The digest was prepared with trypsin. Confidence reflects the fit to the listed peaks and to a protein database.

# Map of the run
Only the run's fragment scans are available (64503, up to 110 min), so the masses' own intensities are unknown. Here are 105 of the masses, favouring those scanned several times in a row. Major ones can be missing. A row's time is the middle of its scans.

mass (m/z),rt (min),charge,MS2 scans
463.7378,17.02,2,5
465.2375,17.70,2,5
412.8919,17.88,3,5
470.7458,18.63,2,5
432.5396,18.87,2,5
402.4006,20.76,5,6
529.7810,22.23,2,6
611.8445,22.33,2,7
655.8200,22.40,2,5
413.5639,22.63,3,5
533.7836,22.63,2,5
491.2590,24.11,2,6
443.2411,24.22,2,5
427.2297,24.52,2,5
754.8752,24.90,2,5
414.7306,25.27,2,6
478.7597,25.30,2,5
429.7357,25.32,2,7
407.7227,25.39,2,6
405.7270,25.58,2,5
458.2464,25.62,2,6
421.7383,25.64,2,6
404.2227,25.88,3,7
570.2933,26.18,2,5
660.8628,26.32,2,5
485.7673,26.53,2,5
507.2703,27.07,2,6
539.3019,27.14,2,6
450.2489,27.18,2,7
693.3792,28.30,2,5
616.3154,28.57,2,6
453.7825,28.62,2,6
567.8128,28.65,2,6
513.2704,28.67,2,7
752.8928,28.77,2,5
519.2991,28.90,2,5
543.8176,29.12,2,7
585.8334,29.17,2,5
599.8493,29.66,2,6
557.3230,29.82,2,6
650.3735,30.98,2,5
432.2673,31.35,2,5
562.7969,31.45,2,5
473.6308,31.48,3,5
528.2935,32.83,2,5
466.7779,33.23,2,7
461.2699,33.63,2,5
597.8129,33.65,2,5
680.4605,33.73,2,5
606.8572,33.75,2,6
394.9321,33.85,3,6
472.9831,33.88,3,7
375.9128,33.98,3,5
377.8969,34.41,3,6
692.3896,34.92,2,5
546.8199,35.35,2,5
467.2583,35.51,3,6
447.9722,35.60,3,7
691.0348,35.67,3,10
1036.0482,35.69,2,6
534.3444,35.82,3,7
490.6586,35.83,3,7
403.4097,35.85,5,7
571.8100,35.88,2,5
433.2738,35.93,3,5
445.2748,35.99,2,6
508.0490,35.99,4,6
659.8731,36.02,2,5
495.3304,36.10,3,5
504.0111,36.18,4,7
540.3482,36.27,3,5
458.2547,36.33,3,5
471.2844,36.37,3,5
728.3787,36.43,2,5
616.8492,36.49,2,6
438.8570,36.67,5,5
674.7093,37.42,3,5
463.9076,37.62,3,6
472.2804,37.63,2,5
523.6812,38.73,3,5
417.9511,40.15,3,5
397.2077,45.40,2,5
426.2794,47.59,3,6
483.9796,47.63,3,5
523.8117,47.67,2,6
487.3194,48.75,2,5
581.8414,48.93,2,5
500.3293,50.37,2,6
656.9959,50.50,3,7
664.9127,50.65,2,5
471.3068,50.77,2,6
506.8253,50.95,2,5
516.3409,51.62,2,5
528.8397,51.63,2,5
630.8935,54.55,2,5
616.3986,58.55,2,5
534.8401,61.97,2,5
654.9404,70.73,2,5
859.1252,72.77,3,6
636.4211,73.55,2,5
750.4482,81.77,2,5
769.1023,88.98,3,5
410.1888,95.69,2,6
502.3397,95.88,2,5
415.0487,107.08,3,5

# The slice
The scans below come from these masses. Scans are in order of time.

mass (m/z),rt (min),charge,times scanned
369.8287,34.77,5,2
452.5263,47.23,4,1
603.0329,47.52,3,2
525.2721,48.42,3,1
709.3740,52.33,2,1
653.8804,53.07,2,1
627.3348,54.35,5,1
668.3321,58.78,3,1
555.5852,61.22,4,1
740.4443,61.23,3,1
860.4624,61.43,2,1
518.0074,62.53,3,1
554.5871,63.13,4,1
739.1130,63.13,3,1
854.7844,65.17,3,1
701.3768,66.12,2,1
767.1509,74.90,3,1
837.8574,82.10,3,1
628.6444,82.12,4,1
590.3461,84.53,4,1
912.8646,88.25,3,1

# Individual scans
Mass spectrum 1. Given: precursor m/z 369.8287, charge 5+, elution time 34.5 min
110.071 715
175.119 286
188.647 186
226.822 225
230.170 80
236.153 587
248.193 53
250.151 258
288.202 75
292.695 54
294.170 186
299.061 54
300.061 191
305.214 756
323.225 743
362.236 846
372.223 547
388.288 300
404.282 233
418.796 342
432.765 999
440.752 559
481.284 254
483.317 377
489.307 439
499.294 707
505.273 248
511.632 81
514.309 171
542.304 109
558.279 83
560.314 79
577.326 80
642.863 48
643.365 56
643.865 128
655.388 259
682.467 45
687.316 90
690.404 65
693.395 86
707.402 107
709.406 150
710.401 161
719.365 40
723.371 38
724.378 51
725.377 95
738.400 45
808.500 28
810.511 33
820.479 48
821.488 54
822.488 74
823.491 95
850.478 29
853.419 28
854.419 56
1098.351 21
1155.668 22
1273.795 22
What each peak is: none
Possible sequences: unassigned

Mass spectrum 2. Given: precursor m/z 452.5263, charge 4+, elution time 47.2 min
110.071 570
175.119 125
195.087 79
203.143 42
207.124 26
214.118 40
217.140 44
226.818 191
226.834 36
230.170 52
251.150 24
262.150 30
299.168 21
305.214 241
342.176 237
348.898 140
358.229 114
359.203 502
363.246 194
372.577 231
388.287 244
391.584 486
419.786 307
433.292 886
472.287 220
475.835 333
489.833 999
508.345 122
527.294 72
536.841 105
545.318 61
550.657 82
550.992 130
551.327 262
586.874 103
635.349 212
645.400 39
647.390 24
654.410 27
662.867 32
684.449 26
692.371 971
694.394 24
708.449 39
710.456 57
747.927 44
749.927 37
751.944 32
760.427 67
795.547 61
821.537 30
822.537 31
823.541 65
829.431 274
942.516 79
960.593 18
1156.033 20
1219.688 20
What each peak is:
* 175.12 = y(1)
* 262.15 = y(2)
* 359.20 = y(3)
* 472.29 = y(4)
* 635.35 = y(5)
* 692.37 = y(6)
* 829.43 = y(7)
* 942.52 = y(8)
* 433.29 = b(2)++
* 489.83 = b(3)++
* 372.58 = b(4)+++
* 586.87 = b(5)++
* 391.58 = b(5)+++
* 342.18 = y(3)-NH3
* 195.09 = internal HG
* 251.15 = internal LH
* 110.07 = immonium H
* 305.21 = cleaved tag
Possible sequences:
- (+304.21)-QK(+304.21)LHGYLPSR (99%)

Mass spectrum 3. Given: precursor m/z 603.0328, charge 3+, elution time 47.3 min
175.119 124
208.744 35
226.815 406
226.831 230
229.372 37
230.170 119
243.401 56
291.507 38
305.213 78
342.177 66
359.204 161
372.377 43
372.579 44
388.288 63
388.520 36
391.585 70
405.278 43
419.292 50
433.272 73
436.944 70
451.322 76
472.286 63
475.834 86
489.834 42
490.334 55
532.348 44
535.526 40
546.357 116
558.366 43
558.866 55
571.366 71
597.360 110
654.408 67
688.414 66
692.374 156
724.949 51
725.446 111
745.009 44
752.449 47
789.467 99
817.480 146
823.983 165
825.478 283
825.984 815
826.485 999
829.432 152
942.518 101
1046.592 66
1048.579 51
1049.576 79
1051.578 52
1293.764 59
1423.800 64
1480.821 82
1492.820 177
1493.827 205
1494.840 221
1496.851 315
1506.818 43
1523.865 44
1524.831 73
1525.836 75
Same neutral mass as scan 2, in a different charge state and at about the same time. Shared peaks include that scan's b(3)++, y(1), y(3), y(4), y(6), y(7) and y(8).
What each peak is:
* 175.12 = y(1)
* 359.20 = y(3)
* 472.29 = y(4)
* 692.37 = y(6)
* 829.43 = y(7)
* 942.52 = y(8)
* 433.27 = b(1)
* 489.83 = b(3)++
* 558.37 = b(4)++
* 724.95 = b(7)++
* 342.18 = y(3)-NH3
* 405.28 = a(1)
* 597.36 = prec-NH3+++
* 305.21 = cleaved tag
* 558.87 = b(4)++ isotope
Possible sequences:
- (+304.21)-QK(+304.21)LHGYLPSR (99%)

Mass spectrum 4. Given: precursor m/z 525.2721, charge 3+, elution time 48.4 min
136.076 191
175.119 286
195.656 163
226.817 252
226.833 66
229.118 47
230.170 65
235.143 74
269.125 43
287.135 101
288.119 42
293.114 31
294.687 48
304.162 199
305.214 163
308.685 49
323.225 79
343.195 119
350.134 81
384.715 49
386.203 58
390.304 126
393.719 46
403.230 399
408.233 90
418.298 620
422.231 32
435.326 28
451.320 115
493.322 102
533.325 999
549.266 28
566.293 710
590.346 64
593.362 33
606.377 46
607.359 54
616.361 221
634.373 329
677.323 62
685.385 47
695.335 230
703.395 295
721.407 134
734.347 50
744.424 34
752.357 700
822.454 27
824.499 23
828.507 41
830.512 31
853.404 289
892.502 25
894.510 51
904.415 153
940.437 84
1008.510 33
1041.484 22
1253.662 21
What each peak is:
* 175.12 = y(1)
* 304.16 = y(2)
* 403.23 = y(3)
* 566.29 = y(4)
* 695.34 = y(5)
* 752.36 = y(6)
* 853.40 = y(7)
* 940.44 = y(8)
* 1041.48 = y(9)
* 418.30 = b(1)
* 533.33 = b(2)
* 634.37 = b(3)
* 721.41 = b(4)
* 822.45 = b(5)
* 1008.51 = b(7)
* 287.14 = y(2)-NH3
* 386.20 = y(3)-NH3
* 549.27 = y(4)-NH3
* 677.32 = y(5)-H2O
* 734.35 = y(6)-H2O
* 616.36 = b(3)-H2O
* 703.40 = b(4)-H2O
* 390.30 = a(1)
* 606.38 = a(3)
* 229.12 = internal VE
* 288.12 = internal TGE
* 293.11 = internal EY
* 350.13 = internal GEY
* 136.08 = immonium Y
* 305.21 = cleaved tag
Possible sequences:
- (+304.21)-IDTSTGEYVER (99%)

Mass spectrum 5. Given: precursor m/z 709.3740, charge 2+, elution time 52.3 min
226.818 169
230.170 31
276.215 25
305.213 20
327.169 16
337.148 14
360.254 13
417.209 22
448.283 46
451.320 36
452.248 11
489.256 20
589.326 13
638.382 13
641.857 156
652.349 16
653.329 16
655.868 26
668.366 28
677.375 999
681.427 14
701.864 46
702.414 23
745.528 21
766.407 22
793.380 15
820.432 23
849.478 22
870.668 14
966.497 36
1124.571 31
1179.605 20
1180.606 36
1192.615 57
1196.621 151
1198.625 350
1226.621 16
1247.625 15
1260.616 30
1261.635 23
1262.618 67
What each peak is:
* 652.35 = y(6)
* 966.50 = y(9)
* 452.25 = b(1)
* 653.33 = b(3)
* 766.41 = b(4)
* 417.21 = y(4)-NH3
* 589.33 = b(3)-CH4SO
* 849.48 = b(5)-CH4SO
* 1226.62 = b(9)-NH3
* 677.38 = prec-CH4SO++
* 305.21 = cleaved tag
Possible sequences:
- (+304.21)-M(+15.99)NSLFASTAR (90%)

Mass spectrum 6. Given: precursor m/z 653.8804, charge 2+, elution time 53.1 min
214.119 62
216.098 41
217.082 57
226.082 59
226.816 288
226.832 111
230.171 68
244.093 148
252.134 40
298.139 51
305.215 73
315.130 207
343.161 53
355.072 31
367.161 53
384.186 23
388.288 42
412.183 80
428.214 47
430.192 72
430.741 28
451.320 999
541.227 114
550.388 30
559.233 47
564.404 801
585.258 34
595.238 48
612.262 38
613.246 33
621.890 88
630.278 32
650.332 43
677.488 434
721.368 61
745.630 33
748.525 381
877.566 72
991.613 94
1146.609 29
What each peak is:
* 451.32 = y(1)
* 564.40 = y(2)
* 677.49 = y(3)
* 748.53 = y(4)
* 877.57 = y(5)
* 991.61 = y(6)
* 217.08 = b(2)
* 430.19 = b(4)
* 559.23 = b(5)
* 630.28 = b(6)
* 298.14 = b(3)-H2O
* 412.18 = b(4)-H2O
* 541.23 = b(5)-H2O
* 612.26 = b(6)-H2O
* 613.25 = b(6)-NH3
* 214.12 = internal VN
* 216.10 = internal NE-CO
* 226.08 = internal NE-H2O
* 244.09 = internal NE
* 315.13 = internal NEA
* 343.16 = internal VNE
* 428.21 = internal NEAL
* 305.22 = cleaved tag
Possible sequences:
- ESVNEALIK(+304.21) (99%)

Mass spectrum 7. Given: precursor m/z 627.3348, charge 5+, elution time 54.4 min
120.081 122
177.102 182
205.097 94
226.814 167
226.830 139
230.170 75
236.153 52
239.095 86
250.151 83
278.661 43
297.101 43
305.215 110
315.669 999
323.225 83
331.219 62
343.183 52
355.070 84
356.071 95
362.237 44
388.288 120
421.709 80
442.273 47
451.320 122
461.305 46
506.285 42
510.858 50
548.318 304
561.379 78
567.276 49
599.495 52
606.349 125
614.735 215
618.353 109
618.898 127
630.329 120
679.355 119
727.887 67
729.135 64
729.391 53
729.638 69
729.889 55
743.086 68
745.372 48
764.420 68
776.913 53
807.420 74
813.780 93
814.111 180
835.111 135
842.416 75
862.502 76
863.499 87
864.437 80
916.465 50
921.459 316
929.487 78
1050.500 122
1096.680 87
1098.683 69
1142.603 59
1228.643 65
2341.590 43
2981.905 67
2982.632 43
What each peak is:
* 331.22 = y(2)
* 630.33 = y(5)
* 315.67 = y(5)++
* 842.42 = y(7)
* 421.71 = y(7)++
* 506.29 = y(10)+++
* 929.49 = y(13)++
* 567.28 = b(2)
* 764.42 = b(11)+++
* 835.11 = b(13)+++
* 921.46 = b(10)-NH3++
* 120.08 = immonium F
* 305.22 = cleaved tag
Possible sequences:
- (+304.21)-M(+15.99)DEFK(+304.21)PEDELK(+304.21)PDPSDRR (90%)

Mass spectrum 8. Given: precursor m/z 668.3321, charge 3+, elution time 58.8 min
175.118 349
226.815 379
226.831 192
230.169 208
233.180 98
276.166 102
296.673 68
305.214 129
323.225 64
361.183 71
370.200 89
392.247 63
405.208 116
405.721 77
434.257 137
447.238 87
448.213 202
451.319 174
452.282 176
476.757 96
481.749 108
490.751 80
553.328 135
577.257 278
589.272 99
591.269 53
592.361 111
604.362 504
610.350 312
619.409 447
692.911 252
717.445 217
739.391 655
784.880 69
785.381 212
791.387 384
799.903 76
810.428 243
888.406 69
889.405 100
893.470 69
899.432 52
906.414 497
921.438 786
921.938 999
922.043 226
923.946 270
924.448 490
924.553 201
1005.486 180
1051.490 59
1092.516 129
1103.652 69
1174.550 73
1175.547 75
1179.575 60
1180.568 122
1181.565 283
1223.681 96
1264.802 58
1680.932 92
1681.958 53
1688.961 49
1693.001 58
What each peak is:
* 175.12 = y(1)
* 361.18 = y(3)
* 448.21 = y(4)
* 577.26 = y(5)
* 791.39 = y(7)
* 906.41 = y(8)
* 1005.49 = y(9)
* 1092.52 = y(10)
* 452.28 = b(1)
* 553.33 = b(2)
* 610.35 = b(3)
* 739.39 = b(4)
* 810.43 = b(5)
* 888.41 = y(8)-H2O
* 1175.55 = y(11)-H2O
* 893.47 = b(6)-H2O
* 305.21 = cleaved tag
Possible sequences:
- (+304.21)-FTGEATSVDTIESGER (99%)

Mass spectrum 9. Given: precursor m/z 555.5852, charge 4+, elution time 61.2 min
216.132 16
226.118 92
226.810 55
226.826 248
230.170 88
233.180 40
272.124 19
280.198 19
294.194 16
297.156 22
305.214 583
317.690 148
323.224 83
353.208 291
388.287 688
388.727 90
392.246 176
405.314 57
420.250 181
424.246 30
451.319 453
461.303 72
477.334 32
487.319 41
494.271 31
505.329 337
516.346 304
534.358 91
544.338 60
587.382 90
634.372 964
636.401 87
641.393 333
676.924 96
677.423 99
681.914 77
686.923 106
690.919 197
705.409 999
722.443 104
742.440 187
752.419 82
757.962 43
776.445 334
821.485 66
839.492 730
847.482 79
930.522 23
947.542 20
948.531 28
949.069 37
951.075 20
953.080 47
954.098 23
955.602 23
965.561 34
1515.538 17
What each peak is:
* 451.32 = y(1)
* 641.39 = y(2)
* 742.44 = y(3)
* 839.49 = y(4)
* 420.25 = y(4)++
* 636.40 = y(5)++
* 686.92 = y(6)++
* 722.44 = y(7)++
* 757.96 = y(8)++
* 392.25 = b(1)
* 505.33 = b(2)
* 634.37 = b(3)
* 705.41 = b(4)
* 776.45 = b(5)
* 847.48 = b(6)
* 948.53 = b(7)
* 690.92 = b(8)++
* 821.49 = y(4)-H2O
* 487.32 = b(2)-H2O
* 930.52 = b(7)-H2O
* 681.91 = b(8)-H2O++
* 477.33 = a(2)
* 272.12 = internal EAA
* 516.35 = internal TK(+304.21)-H2O
* 534.36 = internal TK(+304.21)
* 305.21 = cleaved tag
Possible sequences:
- (+304.21)-SLEAAATK(+304.21)PTW(+3.99)K(+304.21) (90%)

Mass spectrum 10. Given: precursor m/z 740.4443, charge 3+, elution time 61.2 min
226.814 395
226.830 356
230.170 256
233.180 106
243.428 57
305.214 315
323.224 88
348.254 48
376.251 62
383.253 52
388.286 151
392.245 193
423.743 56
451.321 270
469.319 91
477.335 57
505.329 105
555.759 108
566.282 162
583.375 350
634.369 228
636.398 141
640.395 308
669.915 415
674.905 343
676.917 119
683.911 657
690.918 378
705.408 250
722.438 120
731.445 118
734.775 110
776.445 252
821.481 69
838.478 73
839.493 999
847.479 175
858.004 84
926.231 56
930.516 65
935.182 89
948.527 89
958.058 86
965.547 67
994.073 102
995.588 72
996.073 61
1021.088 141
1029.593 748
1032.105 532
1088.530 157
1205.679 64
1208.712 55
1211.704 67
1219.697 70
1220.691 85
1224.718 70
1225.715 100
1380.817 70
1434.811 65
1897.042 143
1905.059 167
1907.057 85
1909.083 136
The same neutral mass as scan 9, at another charge and at about the same time. Recurring here: that scan's b(5), b(6), b(7), b(8)++, y(1), y(4), y(5)++ and y(7)++.
What each peak is:
* 451.32 = y(1)
* 839.49 = y(4)
* 636.40 = y(5)++
* 722.44 = y(7)++
* 858.00 = y(10)++
* 392.25 = b(1)
* 505.33 = b(2)
* 634.37 = b(3)
* 705.41 = b(4)
* 776.45 = b(5)
* 847.48 = b(6)
* 948.53 = b(7)
* 1380.82 = b(8)
* 690.92 = b(8)++
* 821.48 = y(4)-H2O
* 930.52 = b(7)-H2O
* 477.34 = a(2)
* 734.78 = prec-NH3+++
* 305.21 = cleaved tag
Possible sequences:
- (+304.21)-SLEAAATK(+304.21)PTW(+3.99)K(+304.21) (85%)
- other (15%)

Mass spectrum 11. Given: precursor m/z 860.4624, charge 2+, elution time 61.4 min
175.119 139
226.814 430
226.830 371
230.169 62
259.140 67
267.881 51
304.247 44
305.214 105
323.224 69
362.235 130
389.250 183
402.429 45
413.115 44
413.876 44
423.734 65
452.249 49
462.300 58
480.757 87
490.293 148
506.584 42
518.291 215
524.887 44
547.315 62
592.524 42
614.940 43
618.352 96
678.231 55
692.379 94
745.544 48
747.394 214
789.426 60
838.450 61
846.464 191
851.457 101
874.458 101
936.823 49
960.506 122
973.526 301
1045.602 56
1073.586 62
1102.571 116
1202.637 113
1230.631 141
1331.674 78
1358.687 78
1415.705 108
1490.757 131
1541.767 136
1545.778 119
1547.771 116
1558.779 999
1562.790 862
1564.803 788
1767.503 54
What each peak is:
* 175.12 = y(1)
* 389.25 = y(3)
* 518.29 = y(4)
* 874.46 = y(8)
* 973.53 = y(9)
* 1102.57 = y(10)
* 1230.63 = y(12)
* 1358.69 = y(13)
* 362.24 = b(1)
* 490.29 = b(2)
* 547.32 = b(3)
* 618.35 = b(4)
* 747.39 = b(5)
* 846.46 = b(6)
* 960.51 = b(8)
* 1073.59 = b(9)
* 1202.64 = b(10)
* 1331.67 = b(11)
* 259.14 = y(2)-NH3
* 462.30 = a(2)
* 851.46 = prec-H2O++
* 305.21 = cleaved tag
Possible sequences:
- (+304.21)-GQGAEVGGLEELTR (99%)

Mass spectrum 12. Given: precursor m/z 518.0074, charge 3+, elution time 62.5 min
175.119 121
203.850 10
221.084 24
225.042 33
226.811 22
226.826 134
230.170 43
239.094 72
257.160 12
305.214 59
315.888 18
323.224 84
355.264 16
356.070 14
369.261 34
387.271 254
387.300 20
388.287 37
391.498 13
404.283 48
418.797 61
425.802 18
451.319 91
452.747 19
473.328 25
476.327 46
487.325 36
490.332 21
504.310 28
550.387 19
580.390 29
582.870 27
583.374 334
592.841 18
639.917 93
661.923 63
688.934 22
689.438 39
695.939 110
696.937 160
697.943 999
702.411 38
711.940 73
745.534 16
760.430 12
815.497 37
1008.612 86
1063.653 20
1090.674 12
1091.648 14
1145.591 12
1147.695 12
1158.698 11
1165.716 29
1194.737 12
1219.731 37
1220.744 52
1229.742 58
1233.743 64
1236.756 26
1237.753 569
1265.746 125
What each peak is:
* 175.12 = y(1)
* 387.27 = y(3)
* 702.41 = y(6)
* 815.50 = y(7)
* 369.26 = b(1)++
* 425.80 = b(2)++
* 476.33 = b(3)++
* 583.37 = b(5)++
* 639.92 = b(6)++
* 257.16 = y(2)-NH3
* 305.21 = cleaved tag
Possible sequences:
- (+304.21)-K(+304.21)ITVDLVR (99%)

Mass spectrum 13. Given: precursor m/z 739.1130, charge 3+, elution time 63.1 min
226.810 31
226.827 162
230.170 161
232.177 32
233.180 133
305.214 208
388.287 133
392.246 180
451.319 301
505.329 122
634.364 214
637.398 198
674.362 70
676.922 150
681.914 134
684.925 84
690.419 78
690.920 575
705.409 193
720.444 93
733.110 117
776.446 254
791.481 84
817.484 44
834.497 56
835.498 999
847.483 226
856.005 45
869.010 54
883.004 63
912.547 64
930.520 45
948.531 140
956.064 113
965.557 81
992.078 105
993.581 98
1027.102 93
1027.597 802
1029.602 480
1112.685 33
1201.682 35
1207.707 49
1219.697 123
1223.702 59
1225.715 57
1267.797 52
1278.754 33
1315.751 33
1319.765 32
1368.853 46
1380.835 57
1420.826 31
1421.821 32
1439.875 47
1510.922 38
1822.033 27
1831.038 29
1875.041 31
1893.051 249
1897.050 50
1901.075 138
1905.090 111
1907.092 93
Relative to scan 10, the neutral mass is about 3.99 Da lighter. Recurring here: scan 10's b(2), b(4), b(5), b(6), b(7), b(8), b(8)++ and y(1). Moved by the same mass, divided by the ion's charge: scan 10's y(4) to 835.50, y(7)++ to 720.44, y(10)++ to 856.01.
What each peak is:
* 451.32 = y(1)
* 637.40 = y(2)
* 835.50 = y(4)
* 1267.80 = y(5)
* 1368.85 = y(6)
* 684.93 = y(6)++
* 1439.88 = y(7)
* 720.44 = y(7)++
* 1510.92 = y(8)
* 791.48 = y(9)++
* 856.01 = y(10)++
* 912.55 = y(11)++
* 392.25 = b(1)
* 505.33 = b(2)
* 705.41 = b(4)
* 776.45 = b(5)
* 847.48 = b(6)
* 948.53 = b(7)
* 1380.84 = b(8)
* 690.92 = b(8)++
* 883.00 = b(11)++
* 817.48 = y(4)-H2O
* 930.52 = b(7)-H2O
* 681.91 = b(8)-H2O++
* 733.11 = prec-H2O+++
* 305.21 = cleaved tag
Possible sequences:
- (+304.21)-SLEAAATK(+304.21)PTWK(+304.21) (99%)

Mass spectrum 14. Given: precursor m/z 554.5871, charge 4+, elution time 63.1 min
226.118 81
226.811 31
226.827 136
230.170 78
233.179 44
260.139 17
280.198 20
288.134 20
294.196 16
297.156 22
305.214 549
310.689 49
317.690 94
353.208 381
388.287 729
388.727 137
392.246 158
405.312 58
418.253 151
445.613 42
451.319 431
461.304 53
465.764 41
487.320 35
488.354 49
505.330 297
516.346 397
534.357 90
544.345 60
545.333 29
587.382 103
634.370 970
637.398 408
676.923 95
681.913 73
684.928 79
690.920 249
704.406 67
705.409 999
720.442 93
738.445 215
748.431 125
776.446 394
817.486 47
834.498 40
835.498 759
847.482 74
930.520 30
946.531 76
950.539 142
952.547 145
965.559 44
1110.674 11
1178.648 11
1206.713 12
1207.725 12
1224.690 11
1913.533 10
Same neutral mass as scan 13, at another charge and at about the same time. Shared peaks include scan 13's b(5), b(6), b(8)++, y(1), y(2), y(4), y(6)++ and y(7)++.
What each peak is:
* 451.32 = y(1)
* 637.40 = y(2)
* 738.45 = y(3)
* 835.50 = y(4)
* 418.25 = y(4)++
* 684.93 = y(6)++
* 720.44 = y(7)++
* 392.25 = b(1)
* 505.33 = b(2)
* 634.37 = b(3)
* 705.41 = b(4)
* 776.45 = b(5)
* 847.48 = b(6)
* 690.92 = b(8)++
* 310.69 = y(2)-NH3++
* 817.49 = y(4)-H2O
* 487.32 = b(2)-H2O
* 930.52 = b(7)-H2O
* 681.91 = b(8)-H2O++
* 260.14 = internal TW-CO
* 288.13 = internal TW
* 516.35 = internal TK(+304.21)-H2O
* 534.36 = internal TK(+304.21)
* 305.21 = cleaved tag
Possible sequences:
- (+304.21)-SLEAAATK(+304.21)PTWK(+304.21) (99%)

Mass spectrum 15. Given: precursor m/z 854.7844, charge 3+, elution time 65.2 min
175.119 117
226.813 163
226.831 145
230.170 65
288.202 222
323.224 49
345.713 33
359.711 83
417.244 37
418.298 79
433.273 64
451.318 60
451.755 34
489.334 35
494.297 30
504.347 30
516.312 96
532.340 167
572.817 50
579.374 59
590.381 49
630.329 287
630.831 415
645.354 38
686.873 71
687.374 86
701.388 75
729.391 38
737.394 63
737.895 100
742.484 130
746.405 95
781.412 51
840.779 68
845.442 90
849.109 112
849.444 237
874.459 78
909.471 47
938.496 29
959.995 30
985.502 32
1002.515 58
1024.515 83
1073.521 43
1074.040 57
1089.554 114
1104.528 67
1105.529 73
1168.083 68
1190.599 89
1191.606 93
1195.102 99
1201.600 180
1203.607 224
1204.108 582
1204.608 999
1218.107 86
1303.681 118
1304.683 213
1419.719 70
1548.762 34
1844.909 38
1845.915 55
What each peak is:
* 175.12 = y(1)
* 288.20 = y(2)
* 417.24 = y(3)
* 516.31 = y(4)
* 645.35 = y(5)
* 746.41 = y(6)
* 874.46 = y(7)
* 1002.52 = y(8)
* 1089.55 = y(9)
* 1190.60 = y(10)
* 1303.68 = y(11)
* 1844.91 = y(16)
* 433.27 = b(2)
* 359.71 = b(4)++
* 451.76 = b(6)++
* 572.82 = b(8)++
* 630.33 = b(9)++
* 686.87 = b(10)++
* 737.39 = b(11)++
* 701.39 = b(4)-NH3
* 849.11 = prec-NH3+++
* 630.83 = b(9)++ isotope
* 687.37 = b(10)++ isotope
* 737.90 = b(11)++ isotope
* 849.44 = prec-NH3+++ isotope
* 1191.61 = y(10) isotope
* 1845.92 = y(16) isotope
Possible sequences:
- (+304.21)-AGREPSLEDLTSQQTEVELR (99%)

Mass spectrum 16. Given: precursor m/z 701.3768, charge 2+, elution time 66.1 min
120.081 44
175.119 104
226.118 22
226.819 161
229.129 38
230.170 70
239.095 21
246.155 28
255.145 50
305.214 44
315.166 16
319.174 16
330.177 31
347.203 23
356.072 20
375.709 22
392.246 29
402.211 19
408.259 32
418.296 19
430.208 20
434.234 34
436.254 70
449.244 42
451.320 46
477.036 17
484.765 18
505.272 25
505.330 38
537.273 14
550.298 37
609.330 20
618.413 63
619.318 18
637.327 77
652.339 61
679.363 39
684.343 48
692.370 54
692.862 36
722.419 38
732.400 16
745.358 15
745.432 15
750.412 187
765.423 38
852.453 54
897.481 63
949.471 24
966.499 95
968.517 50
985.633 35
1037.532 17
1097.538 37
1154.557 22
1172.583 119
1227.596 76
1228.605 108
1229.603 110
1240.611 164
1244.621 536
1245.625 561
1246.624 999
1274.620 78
Against scan 5, the neutral mass is about 15.99 Da lighter. Shared peaks include scan 5's y(6) and y(9). Shifted by that mass: scan 5's b(1) to 436.25, b(3) to 637.33, b(4) to 750.41.
What each peak is:
* 175.12 = y(1)
* 246.16 = y(2)
* 347.20 = y(3)
* 434.23 = y(4)
* 505.27 = y(5)
* 652.34 = y(6)
* 765.42 = y(7)
* 852.45 = y(8)
* 966.50 = y(9)
* 436.25 = b(1)
* 550.30 = b(2)
* 637.33 = b(3)
* 750.41 = b(4)
* 897.48 = b(5)
* 968.52 = b(6)
* 229.13 = y(2)-NH3
* 330.18 = y(3)-NH3
* 949.47 = y(9)-NH3
* 619.32 = b(3)-H2O
* 732.40 = b(4)-H2O
* 1037.53 = b(7)-H2O
* 408.26 = a(1)
* 609.33 = a(3)
* 722.42 = a(4)
* 692.37 = prec-H2O++
* 692.86 = prec-NH3++
* 315.17 = internal NSL
* 120.08 = immonium F
* 305.21 = cleaved tag
Possible sequences:
- (+304.21)-MNSLFASTAR (99%)

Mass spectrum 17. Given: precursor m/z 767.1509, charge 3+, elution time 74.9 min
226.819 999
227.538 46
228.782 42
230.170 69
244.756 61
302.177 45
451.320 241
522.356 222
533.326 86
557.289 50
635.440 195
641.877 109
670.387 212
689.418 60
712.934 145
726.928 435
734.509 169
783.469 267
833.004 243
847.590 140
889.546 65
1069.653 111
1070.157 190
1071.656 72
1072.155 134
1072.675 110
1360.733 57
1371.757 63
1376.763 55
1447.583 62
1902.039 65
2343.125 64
What each peak is:
* 451.32 = y(1)
* 522.36 = y(2)
* 635.44 = y(3)
* 734.51 = y(4)
* 847.59 = y(5)
* 533.33 = b(2)
* 641.88 = b(6)++
* 670.39 = b(7)++
* 726.93 = b(8)++
* 783.47 = b(9)++
* 833.00 = b(10)++
* 889.55 = b(11)++
Possible sequences:
- (+304.21)-LDK(+304.21)ETSGIIVIAK(+304.21) (99%)

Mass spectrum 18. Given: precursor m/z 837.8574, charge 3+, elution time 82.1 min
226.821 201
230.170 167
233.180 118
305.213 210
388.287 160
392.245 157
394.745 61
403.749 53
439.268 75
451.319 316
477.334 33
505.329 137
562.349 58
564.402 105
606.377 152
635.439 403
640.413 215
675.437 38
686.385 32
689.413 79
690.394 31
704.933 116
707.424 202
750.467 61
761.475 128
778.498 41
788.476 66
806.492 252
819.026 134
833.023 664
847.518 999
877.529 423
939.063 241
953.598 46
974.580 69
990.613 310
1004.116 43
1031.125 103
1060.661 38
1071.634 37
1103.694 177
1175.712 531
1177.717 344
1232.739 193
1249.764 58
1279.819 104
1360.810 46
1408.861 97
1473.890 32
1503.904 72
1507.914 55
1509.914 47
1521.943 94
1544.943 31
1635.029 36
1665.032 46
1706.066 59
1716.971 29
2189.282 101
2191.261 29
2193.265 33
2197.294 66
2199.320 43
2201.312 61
What each peak is:
* 451.32 = y(1)
* 564.40 = y(2)
* 635.44 = y(3)
* 750.47 = y(4)
* 847.52 = y(5)
* 1279.82 = y(6)
* 640.41 = y(6)++
* 1408.86 = y(7)
* 704.93 = y(7)++
* 1521.94 = y(8)
* 761.48 = y(8)++
* 1635.03 = y(9)
* 1706.07 = y(10)
* 953.60 = y(12)++
* 1004.12 = y(13)++
* 1060.66 = y(14)++
* 392.25 = b(1)
* 505.33 = b(2)
* 606.38 = b(3)
* 707.42 = b(4)
* 806.49 = b(5)
* 877.53 = b(6)
* 990.61 = b(7)
* 1103.69 = b(8)
* 1232.74 = b(9)
* 1665.03 = b(10)
* 833.02 = b(10)++
* 939.06 = b(12)++
* 974.58 = b(13)++
* 1031.13 = b(14)++
* 689.41 = b(4)-H2O
* 788.48 = b(5)-H2O
* 477.33 = a(2)
* 778.50 = a(5)
* 562.35 = internal EK(+304.21)
* 675.44 = internal LEK(+304.21)
* 305.21 = cleaved tag
Possible sequences:
- (+304.21)-SLTTVALLEK(+304.21)PDALK(+304.21) (99%)

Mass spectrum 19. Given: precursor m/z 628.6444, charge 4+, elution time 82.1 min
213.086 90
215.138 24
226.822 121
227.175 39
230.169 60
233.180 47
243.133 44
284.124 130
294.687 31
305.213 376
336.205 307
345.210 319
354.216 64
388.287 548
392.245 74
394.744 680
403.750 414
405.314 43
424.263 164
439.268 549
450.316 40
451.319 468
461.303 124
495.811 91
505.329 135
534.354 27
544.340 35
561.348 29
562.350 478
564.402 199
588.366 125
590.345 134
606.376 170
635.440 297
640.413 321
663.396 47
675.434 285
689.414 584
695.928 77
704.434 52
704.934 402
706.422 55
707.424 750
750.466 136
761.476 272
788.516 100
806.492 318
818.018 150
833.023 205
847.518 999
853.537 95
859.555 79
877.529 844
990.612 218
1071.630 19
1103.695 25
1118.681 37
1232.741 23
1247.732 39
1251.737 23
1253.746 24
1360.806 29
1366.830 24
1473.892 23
The same neutral mass as scan 18, in a different charge state and at about the same time. The peaks in common include scan 18's y(1), y(2), y(3), y(4), y(5), y(6)++, y(7)++ and y(8)++.
What each peak is:
* 451.32 = y(1)
* 564.40 = y(2)
* 635.44 = y(3)
* 750.47 = y(4)
* 847.52 = y(5)
* 424.26 = y(5)++
* 640.41 = y(6)++
* 704.93 = y(7)++
* 761.48 = y(8)++
* 818.02 = y(9)++
* 853.54 = y(10)++
* 392.25 = b(1)
* 505.33 = b(2)
* 606.38 = b(3)
* 707.42 = b(4)
* 806.49 = b(5)
* 877.53 = b(6)
* 990.61 = b(7)
* 1103.70 = b(8)
* 1232.74 = b(9)
* 833.02 = b(10)++
* 695.93 = y(7)-H2O++
* 588.37 = b(3)-H2O
* 689.41 = b(4)-H2O
* 213.09 = internal PD
* 215.14 = internal LT
* 227.18 = internal LL
* 243.13 = internal LE
* 284.12 = internal PDA
* 534.35 = internal EK(+304.21)-CO
* 544.34 = internal EK(+304.21)-H2O
* 562.35 = internal EK(+304.21)
* 675.43 = internal LEK(+304.21)
* 788.52 = internal LLEK(+304.21)
* 305.21 = cleaved tag
Possible sequences:
- (+304.21)-SLTTVALLEK(+304.21)PDALK(+304.21) (99%)

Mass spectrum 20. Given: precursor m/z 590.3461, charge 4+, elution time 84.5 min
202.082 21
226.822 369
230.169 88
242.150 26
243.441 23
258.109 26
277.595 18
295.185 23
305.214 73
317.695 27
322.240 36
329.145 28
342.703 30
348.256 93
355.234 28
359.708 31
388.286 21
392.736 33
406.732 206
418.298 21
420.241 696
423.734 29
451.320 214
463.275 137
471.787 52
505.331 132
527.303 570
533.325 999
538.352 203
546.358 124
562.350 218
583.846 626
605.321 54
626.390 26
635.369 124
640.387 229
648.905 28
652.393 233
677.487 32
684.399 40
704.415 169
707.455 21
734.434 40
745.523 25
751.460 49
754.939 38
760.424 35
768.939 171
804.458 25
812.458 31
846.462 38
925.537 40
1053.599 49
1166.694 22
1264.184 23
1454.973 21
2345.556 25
What each peak is:
* 451.32 = y(1)
* 538.35 = y(2)
* 652.39 = y(3)
* 751.46 = y(4)
* 418.30 = b(1)
* 684.40 = b(3)
* 342.70 = b(3)++
* 812.46 = b(4)
* 406.73 = b(4)++
* 925.54 = b(5)
* 463.28 = b(5)++
* 1053.60 = b(6)
* 527.30 = b(6)++
* 1166.69 = b(7)
* 583.85 = b(7)++
* 640.39 = b(8)++
* 704.42 = b(9)++
* 768.94 = b(10)++
* 804.46 = b(11)++
* 635.37 = y(3)-NH3
* 317.70 = y(3)-H2O++
* 734.43 = y(4)-NH3
* 760.42 = b(10)-NH3++
* 202.08 = internal NS
* 242.15 = internal QL
* 258.11 = internal QE
* 329.15 = internal QEA
* 355.23 = internal LQL
* 305.21 = cleaved tag
Possible sequences:
- (+304.21)-LEHQLQLLQEAVNSK(+304.21) (99%)

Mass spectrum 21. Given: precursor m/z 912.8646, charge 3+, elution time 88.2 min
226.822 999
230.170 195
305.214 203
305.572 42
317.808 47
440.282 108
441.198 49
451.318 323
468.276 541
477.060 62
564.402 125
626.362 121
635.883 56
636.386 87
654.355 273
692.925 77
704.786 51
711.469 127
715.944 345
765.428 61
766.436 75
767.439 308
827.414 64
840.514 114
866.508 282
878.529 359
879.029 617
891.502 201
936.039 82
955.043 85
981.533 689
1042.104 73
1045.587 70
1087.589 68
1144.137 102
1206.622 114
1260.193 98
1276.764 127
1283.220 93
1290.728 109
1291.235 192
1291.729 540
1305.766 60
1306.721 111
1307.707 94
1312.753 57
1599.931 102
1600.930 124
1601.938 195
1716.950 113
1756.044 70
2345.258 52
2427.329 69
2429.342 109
What each peak is:
* 451.32 = y(1)
* 564.40 = y(2)
* 711.47 = y(3)
* 840.51 = y(4)
* 715.94 = y(7)++
* 1756.04 = y(10)
* 878.53 = y(10)++
* 936.04 = y(11)++
* 468.28 = b(1)
* 654.36 = b(2)
* 767.44 = b(3)
* 866.51 = b(4)
* 981.53 = b(5)
* 440.28 = a(1)
* 626.36 = a(2)
* 441.20 = internal DPLD
* 305.21 = cleaved tag
* 879.03 = y(10)++ isotope
Possible sequences:
- (+304.21)-YWLVDPLDGTK(+304.21)EFIK(+304.21) (99%)

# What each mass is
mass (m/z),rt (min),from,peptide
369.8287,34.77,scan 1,not assigned
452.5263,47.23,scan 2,(+304.21)-QK(+304.21)LHGYLPSR
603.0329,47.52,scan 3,(+304.21)-QK(+304.21)LHGYLPSR
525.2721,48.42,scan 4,(+304.21)-IDTSTGEYVER
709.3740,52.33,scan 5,(+304.21)-M(+15.99)NSLFASTAR
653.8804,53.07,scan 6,ESVNEALIK(+304.21)
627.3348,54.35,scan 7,(+304.21)-M(+15.99)DEFK(+304.21)PEDELK(+304.21)PDPSDRR
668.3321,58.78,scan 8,(+304.21)-FTGEATSVDTIESGER
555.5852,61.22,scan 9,(+304.21)-SLEAAATK(+304.21)PTW(+3.99)K(+304.21)
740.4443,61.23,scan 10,(+304.21)-SLEAAATK(+304.21)PTW(+3.99)K(+304.21)
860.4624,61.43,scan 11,(+304.21)-GQGAEVGGLEELTR
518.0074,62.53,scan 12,(+304.21)-K(+304.21)ITVDLVR
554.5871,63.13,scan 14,(+304.21)-SLEAAATK(+304.21)PTWK(+304.21)
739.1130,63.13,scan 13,(+304.21)-SLEAAATK(+304.21)PTWK(+304.21)
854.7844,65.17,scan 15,(+304.21)-AGREPSLEDLTSQQTEVELR
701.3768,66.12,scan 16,(+304.21)-MNSLFASTAR
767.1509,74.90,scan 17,(+304.21)-LDK(+304.21)ETSGIIVIAK(+304.21)
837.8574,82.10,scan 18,(+304.21)-SLTTVALLEK(+304.21)PDALK(+304.21)
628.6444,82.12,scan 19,(+304.21)-SLTTVALLEK(+304.21)PDALK(+304.21)
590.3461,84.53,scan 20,(+304.21)-LEHQLQLLQEAVNSK(+304.21)
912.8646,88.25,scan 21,(+304.21)-YWLVDPLDGTK(+304.21)EFIK(+304.21)